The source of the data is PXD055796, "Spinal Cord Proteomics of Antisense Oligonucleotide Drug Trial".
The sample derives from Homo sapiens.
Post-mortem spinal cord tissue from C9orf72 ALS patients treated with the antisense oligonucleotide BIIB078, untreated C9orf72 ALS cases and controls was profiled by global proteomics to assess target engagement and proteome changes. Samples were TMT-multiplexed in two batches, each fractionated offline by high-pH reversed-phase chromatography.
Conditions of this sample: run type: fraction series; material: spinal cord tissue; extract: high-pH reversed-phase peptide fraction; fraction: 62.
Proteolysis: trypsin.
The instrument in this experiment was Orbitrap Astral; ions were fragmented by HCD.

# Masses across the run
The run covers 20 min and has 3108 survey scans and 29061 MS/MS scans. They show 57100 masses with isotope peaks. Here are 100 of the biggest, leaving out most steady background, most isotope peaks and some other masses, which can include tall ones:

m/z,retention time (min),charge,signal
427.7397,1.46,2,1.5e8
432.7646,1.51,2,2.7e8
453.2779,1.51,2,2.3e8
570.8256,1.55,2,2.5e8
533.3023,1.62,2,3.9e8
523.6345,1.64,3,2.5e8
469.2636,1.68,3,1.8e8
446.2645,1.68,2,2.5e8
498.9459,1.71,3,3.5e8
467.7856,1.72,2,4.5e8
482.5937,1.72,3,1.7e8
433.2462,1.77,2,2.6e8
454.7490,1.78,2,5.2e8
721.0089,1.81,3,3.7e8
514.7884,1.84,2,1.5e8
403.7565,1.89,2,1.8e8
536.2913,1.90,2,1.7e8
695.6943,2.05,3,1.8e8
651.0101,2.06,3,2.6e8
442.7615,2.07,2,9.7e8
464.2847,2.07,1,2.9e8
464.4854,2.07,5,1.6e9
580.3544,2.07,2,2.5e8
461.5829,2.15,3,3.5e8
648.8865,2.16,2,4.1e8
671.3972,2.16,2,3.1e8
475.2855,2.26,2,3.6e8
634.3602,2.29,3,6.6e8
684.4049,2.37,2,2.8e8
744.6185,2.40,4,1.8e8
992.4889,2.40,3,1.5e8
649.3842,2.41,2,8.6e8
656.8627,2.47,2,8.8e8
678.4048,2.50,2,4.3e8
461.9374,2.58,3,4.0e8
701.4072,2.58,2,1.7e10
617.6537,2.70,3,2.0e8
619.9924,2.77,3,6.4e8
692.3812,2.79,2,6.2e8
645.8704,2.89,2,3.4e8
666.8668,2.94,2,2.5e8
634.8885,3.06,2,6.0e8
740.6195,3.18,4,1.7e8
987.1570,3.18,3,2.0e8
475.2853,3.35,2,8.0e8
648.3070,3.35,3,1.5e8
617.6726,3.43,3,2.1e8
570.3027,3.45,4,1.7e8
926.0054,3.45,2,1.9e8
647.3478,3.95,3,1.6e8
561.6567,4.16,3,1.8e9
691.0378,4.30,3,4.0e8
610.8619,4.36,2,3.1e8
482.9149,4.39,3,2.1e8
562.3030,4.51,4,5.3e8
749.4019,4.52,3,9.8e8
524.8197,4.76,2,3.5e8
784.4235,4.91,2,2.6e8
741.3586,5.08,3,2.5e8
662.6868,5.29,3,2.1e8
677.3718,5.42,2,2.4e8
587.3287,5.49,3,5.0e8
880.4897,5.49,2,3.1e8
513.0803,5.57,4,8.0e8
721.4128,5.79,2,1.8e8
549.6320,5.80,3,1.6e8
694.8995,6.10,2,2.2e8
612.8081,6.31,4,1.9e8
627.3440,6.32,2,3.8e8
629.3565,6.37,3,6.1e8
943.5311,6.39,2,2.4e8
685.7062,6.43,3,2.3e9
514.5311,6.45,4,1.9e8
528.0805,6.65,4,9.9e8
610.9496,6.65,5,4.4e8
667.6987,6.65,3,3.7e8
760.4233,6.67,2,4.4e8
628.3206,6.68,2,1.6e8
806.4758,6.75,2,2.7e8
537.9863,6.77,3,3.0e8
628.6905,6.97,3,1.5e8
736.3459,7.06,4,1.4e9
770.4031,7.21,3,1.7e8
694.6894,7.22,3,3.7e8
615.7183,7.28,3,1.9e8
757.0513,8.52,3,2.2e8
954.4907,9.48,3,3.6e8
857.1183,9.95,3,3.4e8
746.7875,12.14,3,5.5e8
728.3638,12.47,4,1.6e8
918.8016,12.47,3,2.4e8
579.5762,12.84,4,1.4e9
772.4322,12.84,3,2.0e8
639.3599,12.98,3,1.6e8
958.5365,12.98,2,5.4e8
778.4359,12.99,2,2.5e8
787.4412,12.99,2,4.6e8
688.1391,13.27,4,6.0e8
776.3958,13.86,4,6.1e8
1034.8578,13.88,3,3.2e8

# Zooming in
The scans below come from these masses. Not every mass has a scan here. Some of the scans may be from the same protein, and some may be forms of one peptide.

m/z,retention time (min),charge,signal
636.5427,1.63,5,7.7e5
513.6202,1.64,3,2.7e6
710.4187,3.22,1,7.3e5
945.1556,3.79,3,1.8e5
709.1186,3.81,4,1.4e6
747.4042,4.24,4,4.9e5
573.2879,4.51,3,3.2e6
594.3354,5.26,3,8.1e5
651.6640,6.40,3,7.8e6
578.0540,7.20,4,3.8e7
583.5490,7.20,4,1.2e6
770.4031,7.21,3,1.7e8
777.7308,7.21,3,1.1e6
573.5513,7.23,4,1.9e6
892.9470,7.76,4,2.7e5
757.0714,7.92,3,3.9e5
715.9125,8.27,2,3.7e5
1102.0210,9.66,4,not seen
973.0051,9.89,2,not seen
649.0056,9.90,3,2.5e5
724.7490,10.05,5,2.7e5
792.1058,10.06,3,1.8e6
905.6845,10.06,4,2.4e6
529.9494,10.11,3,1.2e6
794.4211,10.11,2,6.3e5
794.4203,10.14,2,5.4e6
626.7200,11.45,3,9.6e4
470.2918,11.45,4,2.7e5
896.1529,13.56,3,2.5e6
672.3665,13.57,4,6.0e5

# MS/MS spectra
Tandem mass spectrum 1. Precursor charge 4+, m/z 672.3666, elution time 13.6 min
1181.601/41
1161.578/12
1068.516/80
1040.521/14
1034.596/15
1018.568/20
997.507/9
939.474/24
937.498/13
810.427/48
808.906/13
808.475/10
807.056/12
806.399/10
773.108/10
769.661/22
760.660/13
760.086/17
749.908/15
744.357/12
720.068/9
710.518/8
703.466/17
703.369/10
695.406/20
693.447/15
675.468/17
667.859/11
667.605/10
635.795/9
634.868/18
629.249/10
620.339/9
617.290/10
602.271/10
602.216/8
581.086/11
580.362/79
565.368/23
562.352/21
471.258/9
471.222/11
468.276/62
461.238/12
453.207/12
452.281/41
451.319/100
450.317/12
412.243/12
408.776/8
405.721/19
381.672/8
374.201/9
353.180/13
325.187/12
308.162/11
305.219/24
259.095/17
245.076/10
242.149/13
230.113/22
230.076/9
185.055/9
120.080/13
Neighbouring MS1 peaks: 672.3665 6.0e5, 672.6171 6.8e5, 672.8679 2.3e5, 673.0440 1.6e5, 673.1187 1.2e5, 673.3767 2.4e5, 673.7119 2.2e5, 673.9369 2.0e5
Top candidate: [+304.2071]-YLNDEELITQQLNDLEK[+304.2071], probability 99%
Fragment assignments:
  230.076 int ND
  230.113 int TQ
  242.149 int QL
  245.076 int DE
  451.319 y(1)
  468.276 b(1)
  471.222 int QLND
  471.258 int ITQQ
  562.352 y(2)-H2O
  580.362 y(2)
  667.859 p-H2O^4+
  693.447 y(3)
  695.406 b(3)
  808.475 y(4)
  810.427 b(4)
  939.474 b(5)
  1018.568 y(6)-NH3
  1040.521 a(6)
  1068.516 b(6)
  1181.601 b(7)

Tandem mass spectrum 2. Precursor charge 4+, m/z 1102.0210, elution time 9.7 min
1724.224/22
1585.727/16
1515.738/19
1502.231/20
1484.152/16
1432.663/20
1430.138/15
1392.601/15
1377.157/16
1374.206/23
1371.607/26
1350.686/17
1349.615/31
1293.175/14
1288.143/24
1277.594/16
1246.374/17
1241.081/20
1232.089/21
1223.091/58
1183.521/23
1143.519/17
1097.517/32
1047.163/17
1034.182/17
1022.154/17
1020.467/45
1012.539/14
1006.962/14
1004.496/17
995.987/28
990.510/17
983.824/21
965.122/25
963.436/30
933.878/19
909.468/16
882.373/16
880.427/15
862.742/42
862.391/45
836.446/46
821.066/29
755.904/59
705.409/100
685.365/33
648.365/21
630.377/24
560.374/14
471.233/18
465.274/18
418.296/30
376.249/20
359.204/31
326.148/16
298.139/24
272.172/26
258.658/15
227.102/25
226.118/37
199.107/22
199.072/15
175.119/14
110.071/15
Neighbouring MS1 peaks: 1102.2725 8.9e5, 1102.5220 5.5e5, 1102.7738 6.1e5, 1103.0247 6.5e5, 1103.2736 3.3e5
Top candidate: [+304.2071]-ALTDMPQMRMELERPGGN[+0.9840]EITRGGSTSYGTGSETESPR at M+1, probability 55%; or [+304.2071]-ALTDMPQ[+0.9840]MRMELERPGGNEITRGGSTSYGTGSETESPR at M+1, probability 25%; or [+304.2071]-ALTDMPQMRMELERPGGNEITRGGSTSYGTGSETESPR at M+2, probability 10%
Fragment assignments, taking the likeliest candidate:
  175.119 y(1)
  272.172 y(2)
  359.204 y(3)
  376.249 b(1)
  705.409 b(4)
  836.446 b(5)
  862.391 y(8)
  963.436 y(9)
  1020.467 y(10)
  1097.517 p-NH3^4+
  1183.521 y(11)
  1223.091 b(19)-NH3^2+
  1277.594 y(25)^2+
  1288.143 b(20)^2+
  1371.607 y(13)

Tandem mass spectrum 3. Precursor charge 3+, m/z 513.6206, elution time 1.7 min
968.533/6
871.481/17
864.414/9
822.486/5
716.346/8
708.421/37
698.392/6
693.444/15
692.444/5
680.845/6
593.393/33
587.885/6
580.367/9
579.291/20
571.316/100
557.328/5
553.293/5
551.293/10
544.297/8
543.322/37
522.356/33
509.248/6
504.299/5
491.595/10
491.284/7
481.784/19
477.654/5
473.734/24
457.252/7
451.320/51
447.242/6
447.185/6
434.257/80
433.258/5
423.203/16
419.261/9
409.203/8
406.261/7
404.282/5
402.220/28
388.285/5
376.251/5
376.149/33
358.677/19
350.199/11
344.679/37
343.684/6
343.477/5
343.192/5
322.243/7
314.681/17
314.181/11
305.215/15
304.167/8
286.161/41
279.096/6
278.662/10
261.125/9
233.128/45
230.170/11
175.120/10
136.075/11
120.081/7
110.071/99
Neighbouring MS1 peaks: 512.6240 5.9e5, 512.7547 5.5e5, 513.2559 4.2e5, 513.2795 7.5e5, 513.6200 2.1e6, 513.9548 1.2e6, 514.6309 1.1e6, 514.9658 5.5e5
Top candidate: [+304.2071]-EHPYDAAK[+304.2071], probability 99%
Fragment assignments:
  110.071 Imm-H
  136.075 Imm-Y
  233.128 int PY-CO
  261.125 int PY
  279.096 int YD
  286.161 b(2)^2+
  305.215 tag ion
  376.149 int PYD
  406.261 a(1)
  434.257 b(1)
  447.185 int PYDA
  451.320 y(1)
  473.734 b(5)^2+
  509.248 b(6)^2+
  522.356 y(2)
  543.322 a(2)
  544.297 y(7)-H2O^2+
  571.316 b(2)
  593.393 y(3)
  708.421 y(4)
  871.481 y(5)
  968.533 y(6)

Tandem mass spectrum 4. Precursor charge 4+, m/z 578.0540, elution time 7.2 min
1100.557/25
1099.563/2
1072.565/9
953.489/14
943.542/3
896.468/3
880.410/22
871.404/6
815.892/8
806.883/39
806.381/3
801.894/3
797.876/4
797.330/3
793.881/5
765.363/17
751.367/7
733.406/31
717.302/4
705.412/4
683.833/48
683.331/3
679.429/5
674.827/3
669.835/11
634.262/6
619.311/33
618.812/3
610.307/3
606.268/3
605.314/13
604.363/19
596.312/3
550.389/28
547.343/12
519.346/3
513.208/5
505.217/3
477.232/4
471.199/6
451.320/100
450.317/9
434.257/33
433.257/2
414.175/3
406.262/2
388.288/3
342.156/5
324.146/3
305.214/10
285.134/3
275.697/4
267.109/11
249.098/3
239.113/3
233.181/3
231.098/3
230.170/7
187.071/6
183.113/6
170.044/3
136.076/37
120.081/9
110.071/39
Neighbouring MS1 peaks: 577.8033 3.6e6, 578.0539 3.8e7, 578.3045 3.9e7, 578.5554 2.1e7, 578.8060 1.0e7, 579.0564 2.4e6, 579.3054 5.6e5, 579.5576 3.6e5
Top candidate: [+304.2071]-ELGEYGFHEYTEVK[+304.2071], probability 99%
Fragment assignments:
  110.071 Imm-H
  120.081 Imm-F
  136.076 Imm-Y
  187.071 int GE
  231.098 int TE
  239.113 int HE-CO
  249.098 int HE-H2O
  267.109 int HE
  275.697 y(2)^2+
  285.134 int FH
  305.214 tag ion
  342.156 int GFH
  406.262 a(1)
  414.175 int FHE
  434.257 b(1)
  451.320 y(1)
  471.199 int GFHE
  505.217 int YGFH
  519.346 a(2)
  547.343 b(2)
  550.389 y(2)
  604.363 b(3)
  610.307 b(8)-H2O^2+
  619.311 b(8)^2+
  674.827 b(9)-H2O^2+
  679.429 y(3)
  683.833 b(9)^2+
  705.412 a(4)
  733.406 b(4)
  765.363 b(10)^2+
  806.883 b(11)-H2O^2+
  815.892 b(11)^2+
  871.404 b(12)-H2O^2+
  880.410 b(12)^2+
  896.468 b(5)
  943.542 y(5)
  953.489 b(6)
  1072.565 a(7)
  1100.557 b(7)

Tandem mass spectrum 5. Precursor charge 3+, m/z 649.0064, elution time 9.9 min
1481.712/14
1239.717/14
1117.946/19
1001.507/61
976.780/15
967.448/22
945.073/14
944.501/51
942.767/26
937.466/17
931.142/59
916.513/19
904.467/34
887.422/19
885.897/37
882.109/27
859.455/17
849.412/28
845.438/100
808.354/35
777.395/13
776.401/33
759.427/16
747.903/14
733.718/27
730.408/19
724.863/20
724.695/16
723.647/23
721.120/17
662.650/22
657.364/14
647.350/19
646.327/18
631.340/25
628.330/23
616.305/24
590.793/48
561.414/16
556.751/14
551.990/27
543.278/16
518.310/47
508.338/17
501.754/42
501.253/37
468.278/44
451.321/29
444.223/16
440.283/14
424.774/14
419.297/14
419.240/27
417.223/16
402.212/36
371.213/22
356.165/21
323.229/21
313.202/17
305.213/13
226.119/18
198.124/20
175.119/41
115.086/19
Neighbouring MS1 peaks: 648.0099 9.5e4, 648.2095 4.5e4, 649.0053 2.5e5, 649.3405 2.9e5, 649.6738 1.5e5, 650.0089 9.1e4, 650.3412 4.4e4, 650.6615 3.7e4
Top candidate: [+304.2071]-YYVDVPQEEVPFR, probability 99%
Fragment assignments:
  175.119 y(1)
  305.213 tag ion
  402.212 y(3)-NH3
  419.240 y(3)
  440.283 a(1)
  444.223 y(7)-NH3^2+
  468.278 b(1)
  501.253 y(8)^2+
  501.754 y(8)^2+ iso1
  518.310 y(4)
  631.340 b(2)
  647.350 y(5)
  730.408 b(3)
  776.401 y(6)
  845.438 b(4)
  887.422 y(7)-NH3
  904.467 y(7)
  916.513 a(5)
  944.501 b(5)
  1001.507 y(8)

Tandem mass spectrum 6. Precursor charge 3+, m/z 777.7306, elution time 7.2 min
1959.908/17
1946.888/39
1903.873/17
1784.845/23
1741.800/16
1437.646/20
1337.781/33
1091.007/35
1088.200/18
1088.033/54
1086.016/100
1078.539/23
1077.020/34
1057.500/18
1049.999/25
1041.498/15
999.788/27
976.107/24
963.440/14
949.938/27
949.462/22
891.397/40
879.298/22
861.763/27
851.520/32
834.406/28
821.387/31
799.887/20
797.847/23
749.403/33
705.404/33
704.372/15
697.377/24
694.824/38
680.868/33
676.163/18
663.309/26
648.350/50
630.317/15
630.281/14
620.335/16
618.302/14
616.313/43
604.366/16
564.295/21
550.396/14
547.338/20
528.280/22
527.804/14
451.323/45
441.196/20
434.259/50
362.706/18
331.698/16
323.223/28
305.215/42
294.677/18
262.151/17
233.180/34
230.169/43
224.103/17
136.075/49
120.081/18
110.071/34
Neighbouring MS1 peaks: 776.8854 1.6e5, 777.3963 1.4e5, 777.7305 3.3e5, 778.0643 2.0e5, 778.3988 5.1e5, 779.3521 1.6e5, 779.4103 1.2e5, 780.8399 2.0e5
Compared with scan 4, the neutral mass is about 21.98 Da heavier. Recurring here: scan 4's b(1), b(2), b(3), y(1) and y(2). Moved by the same mass, divided by the ion's charge: scan 4's b(9)^2+ to 694.824, b(12)^2+ to 891.397.
Top candidate: [+304.2071]-ELGEYGFHEYTEVK[+304.2071] with a sodium ion in place of a proton (+21.982 Da); the site is not settled, probability 90%
Fragment assignments:
  110.071 Imm-H
  120.081 Imm-F
  136.075 Imm-Y
  305.215 tag ion
  434.259 b(1)
  451.323 y(1)
  547.338 b(2)
  550.396 y(2)
  604.366 b(3)
  616.313 y(7)^2+
  694.824 b(9)^2+
  799.887 y(10)^2+
  891.397 b(12)^2+
  949.462 y(13)^2+
  1784.845 y(12)

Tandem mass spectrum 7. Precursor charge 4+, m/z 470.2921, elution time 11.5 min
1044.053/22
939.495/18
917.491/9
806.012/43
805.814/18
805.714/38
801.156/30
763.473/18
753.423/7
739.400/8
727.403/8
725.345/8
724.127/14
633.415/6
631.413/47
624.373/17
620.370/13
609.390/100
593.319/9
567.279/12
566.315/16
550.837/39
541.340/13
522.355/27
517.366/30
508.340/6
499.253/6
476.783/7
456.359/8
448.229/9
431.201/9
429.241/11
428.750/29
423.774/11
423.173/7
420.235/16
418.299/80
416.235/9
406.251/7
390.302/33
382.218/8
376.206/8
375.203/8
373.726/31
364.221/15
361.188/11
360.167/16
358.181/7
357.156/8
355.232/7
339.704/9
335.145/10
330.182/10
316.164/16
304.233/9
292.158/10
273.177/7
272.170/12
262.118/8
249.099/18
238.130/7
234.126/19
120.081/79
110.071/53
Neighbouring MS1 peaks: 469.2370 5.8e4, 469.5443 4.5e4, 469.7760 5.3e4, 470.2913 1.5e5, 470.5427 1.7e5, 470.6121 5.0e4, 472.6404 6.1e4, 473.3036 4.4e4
Top candidate: [+304.2071]-IVNFLLQHSAK[+304.2071], probability 99%
Fragment assignments:
  110.071 Imm-H
  120.081 Imm-F
  262.118 int NF
  355.232 int LLQ
  361.188 int VNF
  373.726 y(4)^2+
  375.203 int NFL
  390.302 a(1)
  418.299 b(1)
  428.750 y(5)-H2O^2+
  429.241 y(5)-NH3^2+
  517.366 b(2)
  522.355 y(2)
  550.837 y(7)^2+
  609.390 y(3)
  624.373 y(8)^2+
  631.413 b(3)

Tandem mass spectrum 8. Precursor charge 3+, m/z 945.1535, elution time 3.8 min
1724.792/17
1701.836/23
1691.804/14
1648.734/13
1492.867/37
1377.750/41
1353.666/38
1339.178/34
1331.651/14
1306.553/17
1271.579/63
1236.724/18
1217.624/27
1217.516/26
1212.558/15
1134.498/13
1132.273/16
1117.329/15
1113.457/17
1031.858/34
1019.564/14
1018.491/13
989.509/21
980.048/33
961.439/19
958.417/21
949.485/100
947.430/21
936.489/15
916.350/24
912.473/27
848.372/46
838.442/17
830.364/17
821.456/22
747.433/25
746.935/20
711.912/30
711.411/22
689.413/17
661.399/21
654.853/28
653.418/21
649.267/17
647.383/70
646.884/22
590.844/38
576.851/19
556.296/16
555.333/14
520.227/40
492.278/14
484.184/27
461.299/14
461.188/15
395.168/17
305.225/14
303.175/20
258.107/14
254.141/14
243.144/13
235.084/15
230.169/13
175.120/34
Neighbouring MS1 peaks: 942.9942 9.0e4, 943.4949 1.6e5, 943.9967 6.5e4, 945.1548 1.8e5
Top candidate: [+304.2071]-EK[+304.2071]NEAIQAAHDAVAQEGQC[+57.0215]R, probability 99%
Fragment assignments:
  175.120 y(1)
  395.168 int AAHD
  520.227 y(4)
  555.333 b(4)^2+
  590.844 b(5)^2+
  647.383 b(6)^2+
  649.267 y(5)
  711.411 b(7)^2+
  711.912 b(7)^2+ iso1
  746.935 b(8)^2+
  747.433 int K[+304.2071]NEA
  830.364 y(7)-H2O
  848.372 y(7)
  947.430 y(8)
  1018.491 y(9)
  1492.867 b(8)
  1724.792 y(16)

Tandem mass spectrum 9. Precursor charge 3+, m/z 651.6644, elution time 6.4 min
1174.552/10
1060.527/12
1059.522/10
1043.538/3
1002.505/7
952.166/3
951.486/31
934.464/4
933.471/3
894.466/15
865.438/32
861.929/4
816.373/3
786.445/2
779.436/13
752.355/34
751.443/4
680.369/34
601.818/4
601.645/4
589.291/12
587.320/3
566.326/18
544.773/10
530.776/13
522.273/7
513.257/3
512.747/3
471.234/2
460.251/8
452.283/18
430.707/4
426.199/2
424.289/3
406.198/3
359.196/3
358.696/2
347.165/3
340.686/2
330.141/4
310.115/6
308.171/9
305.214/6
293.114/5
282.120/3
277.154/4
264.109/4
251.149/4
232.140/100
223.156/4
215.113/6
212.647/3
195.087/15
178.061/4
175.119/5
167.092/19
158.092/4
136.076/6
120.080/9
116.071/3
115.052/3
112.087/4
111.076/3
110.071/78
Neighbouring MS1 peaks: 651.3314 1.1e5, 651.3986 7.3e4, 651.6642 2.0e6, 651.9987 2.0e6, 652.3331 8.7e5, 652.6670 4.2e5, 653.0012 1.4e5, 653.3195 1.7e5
Top candidate: [+304.2071]-FNNVDGHLYELDGR, probability 99%
Fragment assignments:
  110.071 Imm-H
  111.076 Imm-H iso1
  112.087 Imm-R-NH3
  120.080 Imm-F
  136.076 Imm-Y
  158.092 y(1)-NH3
  167.092 int GH-CO
  175.119 y(1)
  195.087 int GH
  215.113 y(2)-NH3
  223.156 int HL-CO
  232.140 y(2)
  251.149 int HL
  277.154 int LY
  293.114 int YE
  305.214 tag ion
  308.171 int GHL
  310.115 int DGH
  330.141 y(3)-NH3
  347.165 y(3)
  406.198 int LYE
  424.289 a(1)
  452.283 b(1)
  460.251 y(4)
  471.234 int GHLY
  544.773 b(7)^2+
  566.326 b(2)
  589.291 y(5)
  680.369 b(3)
  751.443 a(4)
  752.355 y(6)
  779.436 b(4)
  865.438 y(7)
  894.466 b(5)
  933.471 b(6)-H2O
  934.464 b(6)-NH3
  951.486 b(6)
  1002.505 y(8)
  1059.522 y(9)
  1060.527 y(9) iso1
  1174.552 y(10)

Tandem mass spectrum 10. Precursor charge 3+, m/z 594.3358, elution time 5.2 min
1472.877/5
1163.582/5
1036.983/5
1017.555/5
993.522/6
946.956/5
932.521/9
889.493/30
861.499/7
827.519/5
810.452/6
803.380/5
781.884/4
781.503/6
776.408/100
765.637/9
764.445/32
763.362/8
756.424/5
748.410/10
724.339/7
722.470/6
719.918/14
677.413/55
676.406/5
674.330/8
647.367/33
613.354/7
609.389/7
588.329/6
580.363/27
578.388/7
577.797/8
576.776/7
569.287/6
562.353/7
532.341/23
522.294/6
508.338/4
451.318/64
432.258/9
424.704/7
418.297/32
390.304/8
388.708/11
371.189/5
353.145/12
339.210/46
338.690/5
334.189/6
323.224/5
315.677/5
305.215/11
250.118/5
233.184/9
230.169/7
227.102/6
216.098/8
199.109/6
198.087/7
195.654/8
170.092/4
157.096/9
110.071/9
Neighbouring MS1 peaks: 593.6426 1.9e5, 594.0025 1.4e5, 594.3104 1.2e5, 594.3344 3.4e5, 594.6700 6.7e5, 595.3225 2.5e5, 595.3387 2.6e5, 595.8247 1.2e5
Top candidate: [+304.2071]-LNDELQSPEK[+304.2071], probability 99%
Fragment assignments:
  198.087 int QS-H2O
  199.109 int PE-CO
  216.098 int QS
  227.102 int PE
  305.215 tag ion
  339.210 y(3)^2+
  371.189 int ELQ
  390.304 a(1)
  418.297 b(1)
  451.318 y(1)
  532.341 b(2)
  562.353 y(2)-H2O
  580.363 y(2)
  588.329 p-H2O^3+
  647.367 b(3)
  677.413 y(3)
  748.410 a(4)
  764.445 y(4)
  776.408 b(4)
  861.499 a(5)
  889.493 b(5)
  1017.555 b(6)

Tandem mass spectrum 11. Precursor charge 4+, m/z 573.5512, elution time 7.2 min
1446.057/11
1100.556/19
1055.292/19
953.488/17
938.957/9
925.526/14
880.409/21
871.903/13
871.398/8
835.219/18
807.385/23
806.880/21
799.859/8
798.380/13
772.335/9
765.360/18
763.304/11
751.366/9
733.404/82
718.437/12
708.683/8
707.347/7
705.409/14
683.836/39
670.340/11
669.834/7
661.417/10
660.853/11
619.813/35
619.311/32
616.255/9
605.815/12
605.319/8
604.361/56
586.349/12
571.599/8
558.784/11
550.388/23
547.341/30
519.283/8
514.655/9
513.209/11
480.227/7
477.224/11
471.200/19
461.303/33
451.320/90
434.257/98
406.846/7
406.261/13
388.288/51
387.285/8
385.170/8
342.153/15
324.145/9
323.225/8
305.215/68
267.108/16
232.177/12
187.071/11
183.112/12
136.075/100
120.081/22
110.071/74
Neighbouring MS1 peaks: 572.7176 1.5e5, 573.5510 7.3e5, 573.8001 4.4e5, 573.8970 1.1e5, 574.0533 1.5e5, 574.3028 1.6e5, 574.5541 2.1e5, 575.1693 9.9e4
Compared with scan 4, this peptide measures about 18.01 Da lighter. The peaks in common include scan 4's b(4), b(6), b(7), b(8)^2+, b(9)^2+, b(10)^2+, y(1) and y(2). Shifted by that mass, divided by the ion's charge: scan 4's b(11)^2+ to 806.880, b(12)^2+ to 871.398, y(5) to 925.526.
Top candidate: [+304.2071]-ELGEYGFHEYT[-18.0106]EVK[+304.2071], probability 80%; or [+304.2071]-ELGEYGFHEYTE[-18.0106]VK[+304.2071], probability 10%
Fragment assignments, taking the likeliest candidate:
  110.071 Imm-H
  120.081 Imm-F
  136.075 Imm-Y
  187.071 int GE
  267.108 int HE
  305.215 tag ion
  342.153 int GFH
  406.261 a(1)
  434.257 b(1)
  451.320 y(1)
  471.200 int GFHE
  513.209 int HEYT[-18.0106]
  547.341 b(2)
  550.388 y(2)
  586.349 b(3)-H2O
  604.361 b(3)
  619.311 b(8)^2+
  619.813 b(8)^2+ iso1
  660.853 y(8)-H2O^2+
  661.417 y(3)-H2O
  683.836 b(9)^2+
  705.409 a(4)
  733.404 b(4)
  765.360 b(10)^2+
  806.880 b(11)^2+
  807.385 b(11)^2+ iso1
  871.398 b(12)^2+
  871.903 b(12)^2+ iso1
  925.526 y(5)
  953.488 b(6)
  1100.556 b(7)

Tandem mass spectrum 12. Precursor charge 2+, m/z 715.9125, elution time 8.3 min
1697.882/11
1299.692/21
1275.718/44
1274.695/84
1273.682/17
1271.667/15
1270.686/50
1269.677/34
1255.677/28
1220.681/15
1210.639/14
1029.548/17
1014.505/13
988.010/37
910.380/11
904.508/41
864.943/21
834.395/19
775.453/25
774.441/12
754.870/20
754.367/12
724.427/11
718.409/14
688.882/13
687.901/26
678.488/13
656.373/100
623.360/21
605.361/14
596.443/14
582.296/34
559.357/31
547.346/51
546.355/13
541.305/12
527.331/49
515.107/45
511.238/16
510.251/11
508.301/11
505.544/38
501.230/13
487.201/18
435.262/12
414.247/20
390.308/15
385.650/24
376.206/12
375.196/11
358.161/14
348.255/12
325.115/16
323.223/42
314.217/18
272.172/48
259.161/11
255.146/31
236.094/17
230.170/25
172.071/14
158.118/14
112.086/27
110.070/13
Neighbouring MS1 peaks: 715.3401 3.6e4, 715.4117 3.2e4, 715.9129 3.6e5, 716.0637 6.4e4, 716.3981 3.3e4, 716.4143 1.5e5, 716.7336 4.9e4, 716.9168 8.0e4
Top candidate: [+304.2071]-LEIDEIAAPR, probability 99%
Fragment assignments:
  112.086 Imm-R-NH3
  255.146 y(2)-NH3
  272.172 y(2)
  358.161 int EID
  390.308 a(1)
  414.247 y(4)
  487.201 int EIDE
  527.331 y(5)
  547.346 b(2)
  656.373 y(6)
  754.367 y(7)-NH3
  775.453 b(4)

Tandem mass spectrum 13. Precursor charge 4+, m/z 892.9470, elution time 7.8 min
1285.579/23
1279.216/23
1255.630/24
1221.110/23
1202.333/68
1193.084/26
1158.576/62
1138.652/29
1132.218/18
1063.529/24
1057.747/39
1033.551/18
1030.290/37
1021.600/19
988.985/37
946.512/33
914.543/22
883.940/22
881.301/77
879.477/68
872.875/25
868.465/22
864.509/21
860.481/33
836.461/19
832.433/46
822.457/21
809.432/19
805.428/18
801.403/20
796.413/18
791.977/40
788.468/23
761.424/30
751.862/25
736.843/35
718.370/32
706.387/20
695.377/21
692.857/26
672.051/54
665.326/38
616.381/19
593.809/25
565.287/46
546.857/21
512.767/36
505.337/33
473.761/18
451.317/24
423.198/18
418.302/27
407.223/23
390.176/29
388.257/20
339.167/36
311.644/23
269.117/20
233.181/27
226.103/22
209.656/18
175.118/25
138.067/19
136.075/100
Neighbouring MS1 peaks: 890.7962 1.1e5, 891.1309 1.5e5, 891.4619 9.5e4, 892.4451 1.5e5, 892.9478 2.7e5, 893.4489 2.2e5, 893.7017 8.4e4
Top candidate: [+304.2071]-ISN[+0.9840]SATYSGSVAPANSALGQTQPSDQDTLVQR, probability 55%
Fragment assignments:
  136.075 Imm-Y
  175.118 y(1)
  418.302 b(1)
  505.337 b(2)
  616.381 y(5)
  879.477 b(6)
  1063.529 y(20)^2+
  1158.576 y(10)
  1255.630 b(10)-H2O

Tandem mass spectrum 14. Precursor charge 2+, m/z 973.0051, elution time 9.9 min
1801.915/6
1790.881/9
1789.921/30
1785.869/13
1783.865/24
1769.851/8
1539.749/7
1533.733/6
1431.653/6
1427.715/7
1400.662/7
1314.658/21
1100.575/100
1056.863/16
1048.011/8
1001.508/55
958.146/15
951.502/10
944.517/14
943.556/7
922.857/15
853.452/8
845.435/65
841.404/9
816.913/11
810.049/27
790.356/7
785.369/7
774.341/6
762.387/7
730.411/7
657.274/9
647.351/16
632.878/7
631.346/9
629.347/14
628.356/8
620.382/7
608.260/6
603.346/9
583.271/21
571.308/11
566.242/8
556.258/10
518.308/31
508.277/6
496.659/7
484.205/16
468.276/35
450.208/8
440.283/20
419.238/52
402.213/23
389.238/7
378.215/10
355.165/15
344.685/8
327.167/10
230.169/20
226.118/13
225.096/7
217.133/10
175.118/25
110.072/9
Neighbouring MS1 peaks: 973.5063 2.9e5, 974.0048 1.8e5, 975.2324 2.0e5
The same neutral mass as scan 5, in a different charge state and at about the same time. Recurring here: scan 5's b(3), b(4), b(5), y(1), y(3), y(4), y(5) and y(8).
Top candidate: [+304.2071]-YYVDVPQEEVPFR, probability 99%
Fragment assignments:
  175.118 y(1)
  226.118 int PQ
  402.213 y(3)-NH3
  419.238 y(3)
  440.283 a(1)
  468.276 b(1)
  484.205 int PQEE
  518.308 y(4)
  583.271 int PQEEV
  603.346 a(2)
  629.347 y(5)-H2O
  631.346 b(2)
  647.351 y(5)
  730.411 b(3)
  845.435 b(4)
  944.517 b(5)
  1001.508 y(8)
  1100.575 y(9)
  1314.658 y(11)
  1427.715 b(9)

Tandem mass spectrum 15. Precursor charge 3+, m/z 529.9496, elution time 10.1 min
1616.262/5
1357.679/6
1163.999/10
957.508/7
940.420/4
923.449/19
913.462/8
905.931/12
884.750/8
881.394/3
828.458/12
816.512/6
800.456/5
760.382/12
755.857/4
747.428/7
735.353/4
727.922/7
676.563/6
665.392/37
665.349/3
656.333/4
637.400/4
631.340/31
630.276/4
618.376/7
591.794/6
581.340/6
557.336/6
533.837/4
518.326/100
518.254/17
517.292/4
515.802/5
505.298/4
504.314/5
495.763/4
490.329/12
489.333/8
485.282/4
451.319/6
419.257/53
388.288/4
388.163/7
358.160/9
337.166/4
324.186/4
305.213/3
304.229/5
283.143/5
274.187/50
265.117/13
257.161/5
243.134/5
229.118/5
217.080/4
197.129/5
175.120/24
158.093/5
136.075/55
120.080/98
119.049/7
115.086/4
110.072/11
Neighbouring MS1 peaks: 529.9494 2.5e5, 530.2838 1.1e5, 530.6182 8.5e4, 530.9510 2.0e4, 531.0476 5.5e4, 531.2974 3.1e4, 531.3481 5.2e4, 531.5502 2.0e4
Top candidate: [+304.2071]-NVFYELEDVR, probability 99%
Fragment assignments:
  120.080 Imm-F
  136.075 Imm-Y
  158.093 y(1)-NH3
  175.120 y(1)
  243.134 int EL
  257.161 y(2)-NH3
  274.187 y(2)
  305.213 tag ion
  358.160 int LED
  419.257 b(1)
  490.329 a(2)
  518.254 y(4)
  518.326 b(2)
  631.340 y(5)
  637.400 a(3)
  665.392 b(3)
  760.382 y(6)
  828.458 b(4)
  923.449 y(7)
  957.508 b(5)

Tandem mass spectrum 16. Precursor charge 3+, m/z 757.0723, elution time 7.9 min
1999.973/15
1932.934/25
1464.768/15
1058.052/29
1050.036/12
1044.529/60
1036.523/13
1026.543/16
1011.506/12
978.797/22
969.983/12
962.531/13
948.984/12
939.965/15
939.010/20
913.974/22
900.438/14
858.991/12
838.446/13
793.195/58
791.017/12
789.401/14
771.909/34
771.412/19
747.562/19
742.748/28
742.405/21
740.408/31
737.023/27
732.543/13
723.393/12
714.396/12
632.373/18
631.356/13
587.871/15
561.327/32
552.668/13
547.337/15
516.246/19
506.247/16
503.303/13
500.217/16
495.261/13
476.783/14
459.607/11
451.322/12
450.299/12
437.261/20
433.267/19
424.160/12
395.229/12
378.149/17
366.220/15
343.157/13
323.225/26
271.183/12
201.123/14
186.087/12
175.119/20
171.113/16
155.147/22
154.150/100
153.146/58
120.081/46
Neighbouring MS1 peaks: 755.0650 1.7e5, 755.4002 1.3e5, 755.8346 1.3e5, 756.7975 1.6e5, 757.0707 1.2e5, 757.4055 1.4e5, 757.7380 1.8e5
Top candidate: no peptide assigned

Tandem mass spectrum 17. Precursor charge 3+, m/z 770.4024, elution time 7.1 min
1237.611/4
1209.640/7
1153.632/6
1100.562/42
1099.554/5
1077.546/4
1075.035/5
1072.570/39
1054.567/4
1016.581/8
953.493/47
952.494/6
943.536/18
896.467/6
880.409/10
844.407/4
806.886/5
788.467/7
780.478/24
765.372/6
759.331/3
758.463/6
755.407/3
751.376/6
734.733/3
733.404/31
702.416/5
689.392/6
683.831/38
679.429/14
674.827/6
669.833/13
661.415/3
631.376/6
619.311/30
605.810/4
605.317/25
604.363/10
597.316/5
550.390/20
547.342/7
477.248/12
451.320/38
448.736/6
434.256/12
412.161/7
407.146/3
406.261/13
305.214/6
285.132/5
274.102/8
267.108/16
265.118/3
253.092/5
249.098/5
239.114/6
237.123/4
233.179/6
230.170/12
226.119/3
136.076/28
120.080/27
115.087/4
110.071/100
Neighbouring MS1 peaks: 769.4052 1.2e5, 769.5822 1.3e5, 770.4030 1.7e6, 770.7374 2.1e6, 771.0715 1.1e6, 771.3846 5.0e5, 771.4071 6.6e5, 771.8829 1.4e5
Same neutral mass as scan 4, at another charge and at about the same time. The peaks in common include that scan's b(8)^2+, b(9)^2+, b(10)^2+, b(12)^2+, y(1), y(2), y(3) and y(5).
Top candidate: [+304.2071]-ELGEYGFHEYTEVK[+304.2071], probability 99%
Fragment assignments:
  110.071 Imm-H
  120.080 Imm-F
  136.076 Imm-Y
  237.123 int YT-CO
  239.114 int HE-CO
  249.098 int HE-H2O
  265.118 int YT
  267.108 int HE
  285.132 int FH
  305.214 tag ion
  406.261 a(1)
  434.256 b(1)
  451.320 y(1)
  547.342 b(2)
  550.390 y(2)
  604.363 b(3)
  605.317 y(7)^2+
  619.311 b(8)^2+
  661.415 y(3)-H2O
  674.827 b(9)-H2O^2+
  679.429 y(3)
  683.831 b(9)^2+
  733.404 b(4)
  765.372 b(10)^2+
  780.478 y(4)
  806.886 b(11)-H2O^2+
  844.407 y(11)-H2O^2+
  880.409 b(12)^2+
  896.467 b(5)
  943.536 y(5)
  953.493 b(6)
  1054.567 y(6)-H2O
  1072.570 y(6)
  1100.562 b(7)
  1209.640 y(7)
  1237.611 b(8)

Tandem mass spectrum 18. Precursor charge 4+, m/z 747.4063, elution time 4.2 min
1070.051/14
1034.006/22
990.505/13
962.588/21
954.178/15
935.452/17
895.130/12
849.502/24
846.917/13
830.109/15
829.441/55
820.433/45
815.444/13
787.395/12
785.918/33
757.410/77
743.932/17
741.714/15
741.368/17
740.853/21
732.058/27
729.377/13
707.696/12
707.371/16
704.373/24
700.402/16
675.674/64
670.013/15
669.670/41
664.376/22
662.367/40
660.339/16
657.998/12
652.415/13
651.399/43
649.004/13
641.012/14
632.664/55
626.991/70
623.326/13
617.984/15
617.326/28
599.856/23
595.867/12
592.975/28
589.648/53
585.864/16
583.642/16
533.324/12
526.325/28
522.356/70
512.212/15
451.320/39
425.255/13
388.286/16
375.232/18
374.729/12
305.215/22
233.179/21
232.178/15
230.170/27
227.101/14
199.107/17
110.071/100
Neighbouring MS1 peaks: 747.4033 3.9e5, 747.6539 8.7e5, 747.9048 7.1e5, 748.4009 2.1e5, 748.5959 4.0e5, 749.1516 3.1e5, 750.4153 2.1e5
Top candidate: [+304.2071]-GEAGK[+304.2071]FEAN[+0.9840]GSHTEITPEAK[+304.2071], probability 95%
Fragment assignments:
  110.071 Imm-H
  199.107 int TP
  227.101 int PE
  305.215 tag ion
  374.729 y(4)^2+
  425.255 y(5)^2+
  451.320 y(1)
  522.356 y(2)
  526.325 b(5)^2+
  599.856 b(6)^2+
  632.664 b(13)^3+
  651.399 y(3)
  664.376 b(7)^2+
  675.674 b(14)^3+
  757.410 b(9)^2+
  785.918 b(10)^2+
  820.433 b(11)-H2O^2+
  829.441 b(11)^2+
  849.502 y(5)
  962.588 y(6)

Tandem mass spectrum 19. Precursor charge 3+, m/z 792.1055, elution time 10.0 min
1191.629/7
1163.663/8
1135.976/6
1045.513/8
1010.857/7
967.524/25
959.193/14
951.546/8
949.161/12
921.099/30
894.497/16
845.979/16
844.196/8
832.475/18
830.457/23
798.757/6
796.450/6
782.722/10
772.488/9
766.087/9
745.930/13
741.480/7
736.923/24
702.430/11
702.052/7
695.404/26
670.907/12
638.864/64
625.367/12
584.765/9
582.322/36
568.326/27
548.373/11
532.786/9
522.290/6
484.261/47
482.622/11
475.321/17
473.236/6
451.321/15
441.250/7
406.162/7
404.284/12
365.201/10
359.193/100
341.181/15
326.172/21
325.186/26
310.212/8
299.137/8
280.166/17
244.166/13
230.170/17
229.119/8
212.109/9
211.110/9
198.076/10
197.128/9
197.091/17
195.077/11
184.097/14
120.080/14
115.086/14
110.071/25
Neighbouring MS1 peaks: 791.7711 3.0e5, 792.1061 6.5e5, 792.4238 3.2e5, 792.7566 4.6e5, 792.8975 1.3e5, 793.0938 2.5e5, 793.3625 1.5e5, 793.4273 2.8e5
Top candidate: unknown

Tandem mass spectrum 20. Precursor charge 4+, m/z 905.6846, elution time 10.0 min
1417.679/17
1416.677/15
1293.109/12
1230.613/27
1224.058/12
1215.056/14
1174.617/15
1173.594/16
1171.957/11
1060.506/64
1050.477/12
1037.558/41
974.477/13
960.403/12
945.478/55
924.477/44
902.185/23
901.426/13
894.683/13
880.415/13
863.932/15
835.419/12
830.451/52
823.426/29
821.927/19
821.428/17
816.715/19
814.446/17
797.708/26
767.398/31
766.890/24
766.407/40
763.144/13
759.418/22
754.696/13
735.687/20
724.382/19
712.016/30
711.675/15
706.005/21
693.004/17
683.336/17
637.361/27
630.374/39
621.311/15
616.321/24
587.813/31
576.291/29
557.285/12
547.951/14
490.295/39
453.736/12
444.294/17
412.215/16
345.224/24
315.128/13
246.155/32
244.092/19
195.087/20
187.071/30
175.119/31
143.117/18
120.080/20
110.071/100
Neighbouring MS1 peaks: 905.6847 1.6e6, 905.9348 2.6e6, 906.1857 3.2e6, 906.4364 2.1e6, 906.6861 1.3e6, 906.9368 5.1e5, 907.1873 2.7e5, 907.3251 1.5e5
Top candidate: [+304.2071]-GGAFEGTLHGPFGHGYGEGAGEGIDDAEWVVAR, probability 99%
Fragment assignments:
  110.071 Imm-H
  120.080 Imm-F
  175.119 y(1)
  187.071 int EG
  195.087 int HG
  244.092 int GEG
  246.155 y(2)
  315.128 int GEGA
  345.224 y(3)
  444.294 y(4)
  490.295 b(3)
  557.285 b(14)^3+
  576.291 b(15)^3+
  587.813 b(9)^2+
  616.321 b(10)^2+
  630.374 y(5)
  637.361 b(4)
  711.675 b(19)^3+
  712.016 b(19)^3+ iso1
  759.418 y(6)
  766.407 b(5)
  766.890 b(13)^2+
  767.398 b(13)^2+ iso1
  823.426 b(6)
  830.451 y(7)
  835.419 b(14)^2+
  863.932 b(15)^2+
  901.426 p-NH3^4+
  924.477 b(7)
  945.478 y(8)
  1037.558 b(8)
  1060.506 y(9)
  1173.594 y(10)
  1174.617 b(9)
  1215.056 b(23)-H2O^2+
  1224.058 b(23)^2+
  1230.613 y(11)
  1416.677 y(13)
  1417.679 y(13) iso1

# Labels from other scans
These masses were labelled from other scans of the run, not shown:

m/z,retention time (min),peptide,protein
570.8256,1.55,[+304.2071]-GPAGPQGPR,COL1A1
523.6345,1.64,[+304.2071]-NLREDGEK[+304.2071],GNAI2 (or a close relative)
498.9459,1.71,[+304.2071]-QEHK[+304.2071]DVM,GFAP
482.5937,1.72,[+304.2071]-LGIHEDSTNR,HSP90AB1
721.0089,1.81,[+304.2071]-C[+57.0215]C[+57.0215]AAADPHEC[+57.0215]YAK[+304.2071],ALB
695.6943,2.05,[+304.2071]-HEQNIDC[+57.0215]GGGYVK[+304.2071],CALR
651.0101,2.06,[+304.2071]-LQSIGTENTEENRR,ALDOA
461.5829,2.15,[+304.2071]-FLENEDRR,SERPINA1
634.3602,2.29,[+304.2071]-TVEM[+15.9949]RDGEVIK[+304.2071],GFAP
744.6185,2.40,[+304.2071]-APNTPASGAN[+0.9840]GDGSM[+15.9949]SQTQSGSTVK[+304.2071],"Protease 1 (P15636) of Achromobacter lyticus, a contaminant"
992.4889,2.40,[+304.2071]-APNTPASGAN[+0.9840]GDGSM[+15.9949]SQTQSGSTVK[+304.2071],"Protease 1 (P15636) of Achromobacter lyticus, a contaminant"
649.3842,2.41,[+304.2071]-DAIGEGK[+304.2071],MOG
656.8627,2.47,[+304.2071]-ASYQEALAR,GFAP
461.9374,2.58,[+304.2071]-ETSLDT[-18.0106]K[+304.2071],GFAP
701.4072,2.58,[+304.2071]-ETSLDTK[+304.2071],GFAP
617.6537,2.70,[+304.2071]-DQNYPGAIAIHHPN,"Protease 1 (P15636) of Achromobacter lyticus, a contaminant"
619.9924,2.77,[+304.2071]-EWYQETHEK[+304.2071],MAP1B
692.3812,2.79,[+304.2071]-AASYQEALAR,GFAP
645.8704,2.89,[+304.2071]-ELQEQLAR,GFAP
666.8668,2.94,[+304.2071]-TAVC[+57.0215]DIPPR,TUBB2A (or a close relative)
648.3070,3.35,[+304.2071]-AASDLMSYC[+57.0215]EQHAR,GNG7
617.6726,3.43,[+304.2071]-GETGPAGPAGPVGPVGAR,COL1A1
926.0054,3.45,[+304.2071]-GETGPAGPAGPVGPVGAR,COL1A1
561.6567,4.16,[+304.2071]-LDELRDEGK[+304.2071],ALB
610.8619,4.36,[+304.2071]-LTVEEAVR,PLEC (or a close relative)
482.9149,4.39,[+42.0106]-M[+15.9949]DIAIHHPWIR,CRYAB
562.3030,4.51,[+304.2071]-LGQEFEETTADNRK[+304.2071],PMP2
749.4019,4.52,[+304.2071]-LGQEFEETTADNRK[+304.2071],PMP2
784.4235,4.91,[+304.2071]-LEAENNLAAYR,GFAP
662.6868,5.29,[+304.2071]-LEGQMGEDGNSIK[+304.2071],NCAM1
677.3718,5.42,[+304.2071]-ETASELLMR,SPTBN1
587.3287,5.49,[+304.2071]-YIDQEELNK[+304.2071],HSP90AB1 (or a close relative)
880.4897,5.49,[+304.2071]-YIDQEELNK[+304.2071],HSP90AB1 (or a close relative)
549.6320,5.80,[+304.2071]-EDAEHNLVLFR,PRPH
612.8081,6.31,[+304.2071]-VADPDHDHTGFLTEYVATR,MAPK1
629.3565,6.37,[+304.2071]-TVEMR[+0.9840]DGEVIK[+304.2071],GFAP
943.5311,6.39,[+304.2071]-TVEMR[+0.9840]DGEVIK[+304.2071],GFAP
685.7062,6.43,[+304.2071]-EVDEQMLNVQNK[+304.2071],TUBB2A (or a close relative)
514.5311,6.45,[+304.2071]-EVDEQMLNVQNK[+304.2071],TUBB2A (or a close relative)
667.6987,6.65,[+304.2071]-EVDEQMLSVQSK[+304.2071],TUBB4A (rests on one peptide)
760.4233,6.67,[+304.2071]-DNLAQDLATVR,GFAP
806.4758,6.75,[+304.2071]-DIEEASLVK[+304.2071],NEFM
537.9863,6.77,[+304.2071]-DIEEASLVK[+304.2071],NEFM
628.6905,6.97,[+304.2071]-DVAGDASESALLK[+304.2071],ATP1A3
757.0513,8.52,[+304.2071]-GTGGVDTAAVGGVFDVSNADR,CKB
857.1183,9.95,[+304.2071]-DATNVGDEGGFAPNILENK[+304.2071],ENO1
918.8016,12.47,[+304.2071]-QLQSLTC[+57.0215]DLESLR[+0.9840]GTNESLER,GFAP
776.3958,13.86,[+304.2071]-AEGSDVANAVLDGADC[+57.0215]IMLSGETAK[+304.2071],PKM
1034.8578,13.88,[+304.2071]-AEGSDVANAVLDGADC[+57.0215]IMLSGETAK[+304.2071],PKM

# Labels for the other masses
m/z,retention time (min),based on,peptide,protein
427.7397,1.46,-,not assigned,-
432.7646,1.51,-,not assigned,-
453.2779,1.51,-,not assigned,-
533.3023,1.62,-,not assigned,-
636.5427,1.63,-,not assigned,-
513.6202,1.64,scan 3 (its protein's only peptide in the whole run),[+304.2071]-EHPYDAAK[+304.2071],ATP6V1F (rests on one peptide)
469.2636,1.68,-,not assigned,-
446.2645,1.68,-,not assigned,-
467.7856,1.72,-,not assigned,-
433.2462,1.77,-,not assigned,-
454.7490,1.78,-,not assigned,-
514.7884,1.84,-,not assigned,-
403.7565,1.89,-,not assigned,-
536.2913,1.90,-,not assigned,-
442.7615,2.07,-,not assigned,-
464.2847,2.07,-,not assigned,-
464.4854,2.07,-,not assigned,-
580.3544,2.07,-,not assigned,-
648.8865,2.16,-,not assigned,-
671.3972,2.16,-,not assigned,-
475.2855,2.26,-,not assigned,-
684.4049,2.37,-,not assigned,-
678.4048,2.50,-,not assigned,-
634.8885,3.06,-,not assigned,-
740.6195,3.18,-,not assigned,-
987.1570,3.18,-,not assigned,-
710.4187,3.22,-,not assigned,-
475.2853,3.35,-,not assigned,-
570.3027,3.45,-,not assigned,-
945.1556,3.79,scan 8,[+304.2071]-EK[+304.2071]NEAIQAAHDAVAQEGQC[+57.0215]R,UCHL1
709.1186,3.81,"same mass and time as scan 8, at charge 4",[+304.2071]-EK[+304.2071]NEAIQAAHDAVAQEGQC[+57.0215]R,UCHL1
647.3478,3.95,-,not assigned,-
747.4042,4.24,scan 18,[+304.2071]-GEAGK[+304.2071]FEAN[+0.9840]GSHTEITPEAK[+304.2071],ANK3
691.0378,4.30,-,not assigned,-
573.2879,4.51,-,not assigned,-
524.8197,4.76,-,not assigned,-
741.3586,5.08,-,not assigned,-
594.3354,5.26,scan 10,[+304.2071]-LNDELQSPEK[+304.2071],ANK3
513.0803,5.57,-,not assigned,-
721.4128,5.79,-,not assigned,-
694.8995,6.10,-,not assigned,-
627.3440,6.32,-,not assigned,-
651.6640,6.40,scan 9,[+304.2071]-FNNVDGHLYELDGR,UCHL1
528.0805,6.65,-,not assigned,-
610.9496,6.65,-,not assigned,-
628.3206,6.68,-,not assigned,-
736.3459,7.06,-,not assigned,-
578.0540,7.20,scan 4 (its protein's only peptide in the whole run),[+304.2071]-ELGEYGFHEYTEVK[+304.2071],ALDH1A1 (rests on one peptide)
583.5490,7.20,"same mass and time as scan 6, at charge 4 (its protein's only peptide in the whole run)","[+304.2071]-ELGEYGFHEYTEVK[+304.2071], carrying a sodium ion in place of a proton (+21.982 Da) at an undetermined site",ALDH1A1 (rests on one peptide)
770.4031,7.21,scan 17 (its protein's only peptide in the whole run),[+304.2071]-ELGEYGFHEYTEVK[+304.2071],ALDH1A1 (rests on one peptide)
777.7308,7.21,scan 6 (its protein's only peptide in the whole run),[+304.2071]-ELGEYGFHEYTEVK[+304.2071] with a sodium ion in place of a proton (+21.982 Da) (unlocalised),ALDH1A1 (rests on one peptide)
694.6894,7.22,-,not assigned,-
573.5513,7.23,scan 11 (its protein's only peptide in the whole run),[+304.2071]-ELGEYGFHEYT[-18.0106]EVK[+304.2071] (site uncertain),ALDH1A1 (rests on one peptide)
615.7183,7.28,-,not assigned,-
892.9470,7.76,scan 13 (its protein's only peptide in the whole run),[+304.2071]-ISN[+0.9840]SATYSGSVAPANSALGQTQPSDQDTLVQR (uncertain),"PDLIM5, if the peptide is right (rests on one peptide)"
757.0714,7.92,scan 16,not assigned,-
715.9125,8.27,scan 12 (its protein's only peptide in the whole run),[+304.2071]-LEIDEIAAPR,METTL14 (rests on one peptide)
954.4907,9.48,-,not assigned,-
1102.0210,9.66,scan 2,[+304.2071]-ALTDMPQMRMELERPGGN[+0.9840]EITRGGSTSYGTGSETESPR at M+1 (uncertain),FGA
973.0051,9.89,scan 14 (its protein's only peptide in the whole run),[+304.2071]-YYVDVPQEEVPFR,TBCEL (rests on one peptide)
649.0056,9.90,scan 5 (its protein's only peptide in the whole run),[+304.2071]-YYVDVPQEEVPFR,TBCEL (rests on one peptide)
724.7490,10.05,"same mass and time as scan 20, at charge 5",[+304.2071]-GGAFEGTLHGPFGHGYGEGAGEGIDDAEWVVAR,EHD3
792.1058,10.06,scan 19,not assigned,-
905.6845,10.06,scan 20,[+304.2071]-GGAFEGTLHGPFGHGYGEGAGEGIDDAEWVVAR,EHD3
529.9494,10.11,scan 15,[+304.2071]-NVFYELEDVR,SRCIN1
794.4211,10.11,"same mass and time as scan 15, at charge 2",[+304.2071]-NVFYELEDVR,SRCIN1
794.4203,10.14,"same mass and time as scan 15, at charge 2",[+304.2071]-NVFYELEDVR,SRCIN1
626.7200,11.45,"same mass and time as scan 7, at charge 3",[+304.2071]-IVNFLLQHSAK[+304.2071],ANK3
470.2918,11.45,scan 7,[+304.2071]-IVNFLLQHSAK[+304.2071],ANK3
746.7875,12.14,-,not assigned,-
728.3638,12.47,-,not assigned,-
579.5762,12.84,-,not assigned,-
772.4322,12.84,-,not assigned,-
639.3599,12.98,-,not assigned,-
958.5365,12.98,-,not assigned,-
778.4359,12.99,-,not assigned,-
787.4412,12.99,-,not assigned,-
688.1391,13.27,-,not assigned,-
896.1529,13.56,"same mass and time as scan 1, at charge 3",[+304.2071]-YLNDEELITQQLNDLEK[+304.2071],SRCIN1
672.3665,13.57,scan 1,[+304.2071]-YLNDEELITQQLNDLEK[+304.2071],SRCIN1

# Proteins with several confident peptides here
- Scans 1 and 15: 2 peptides of SRC kinase signaling inhibitor 1 (SRCIN1, Q9C0H9). These scans cover residues 238-247 and 722-738 of its 1183 residues.
- Scans 7, 10 and 18: 3 peptides of Ankyrin-3 (ANK3, Q12955). These scans cover residues 745-755, 2602-2611 and 4243-4262 of its 4377 residues.
- Scans 8 and 9: 2 peptides of Ubiquitin carboxyl-terminal hydrolase isozyme L1 (UCHL1, P09936). These scans cover residues 134-153 and 165-178 of its 223 residues.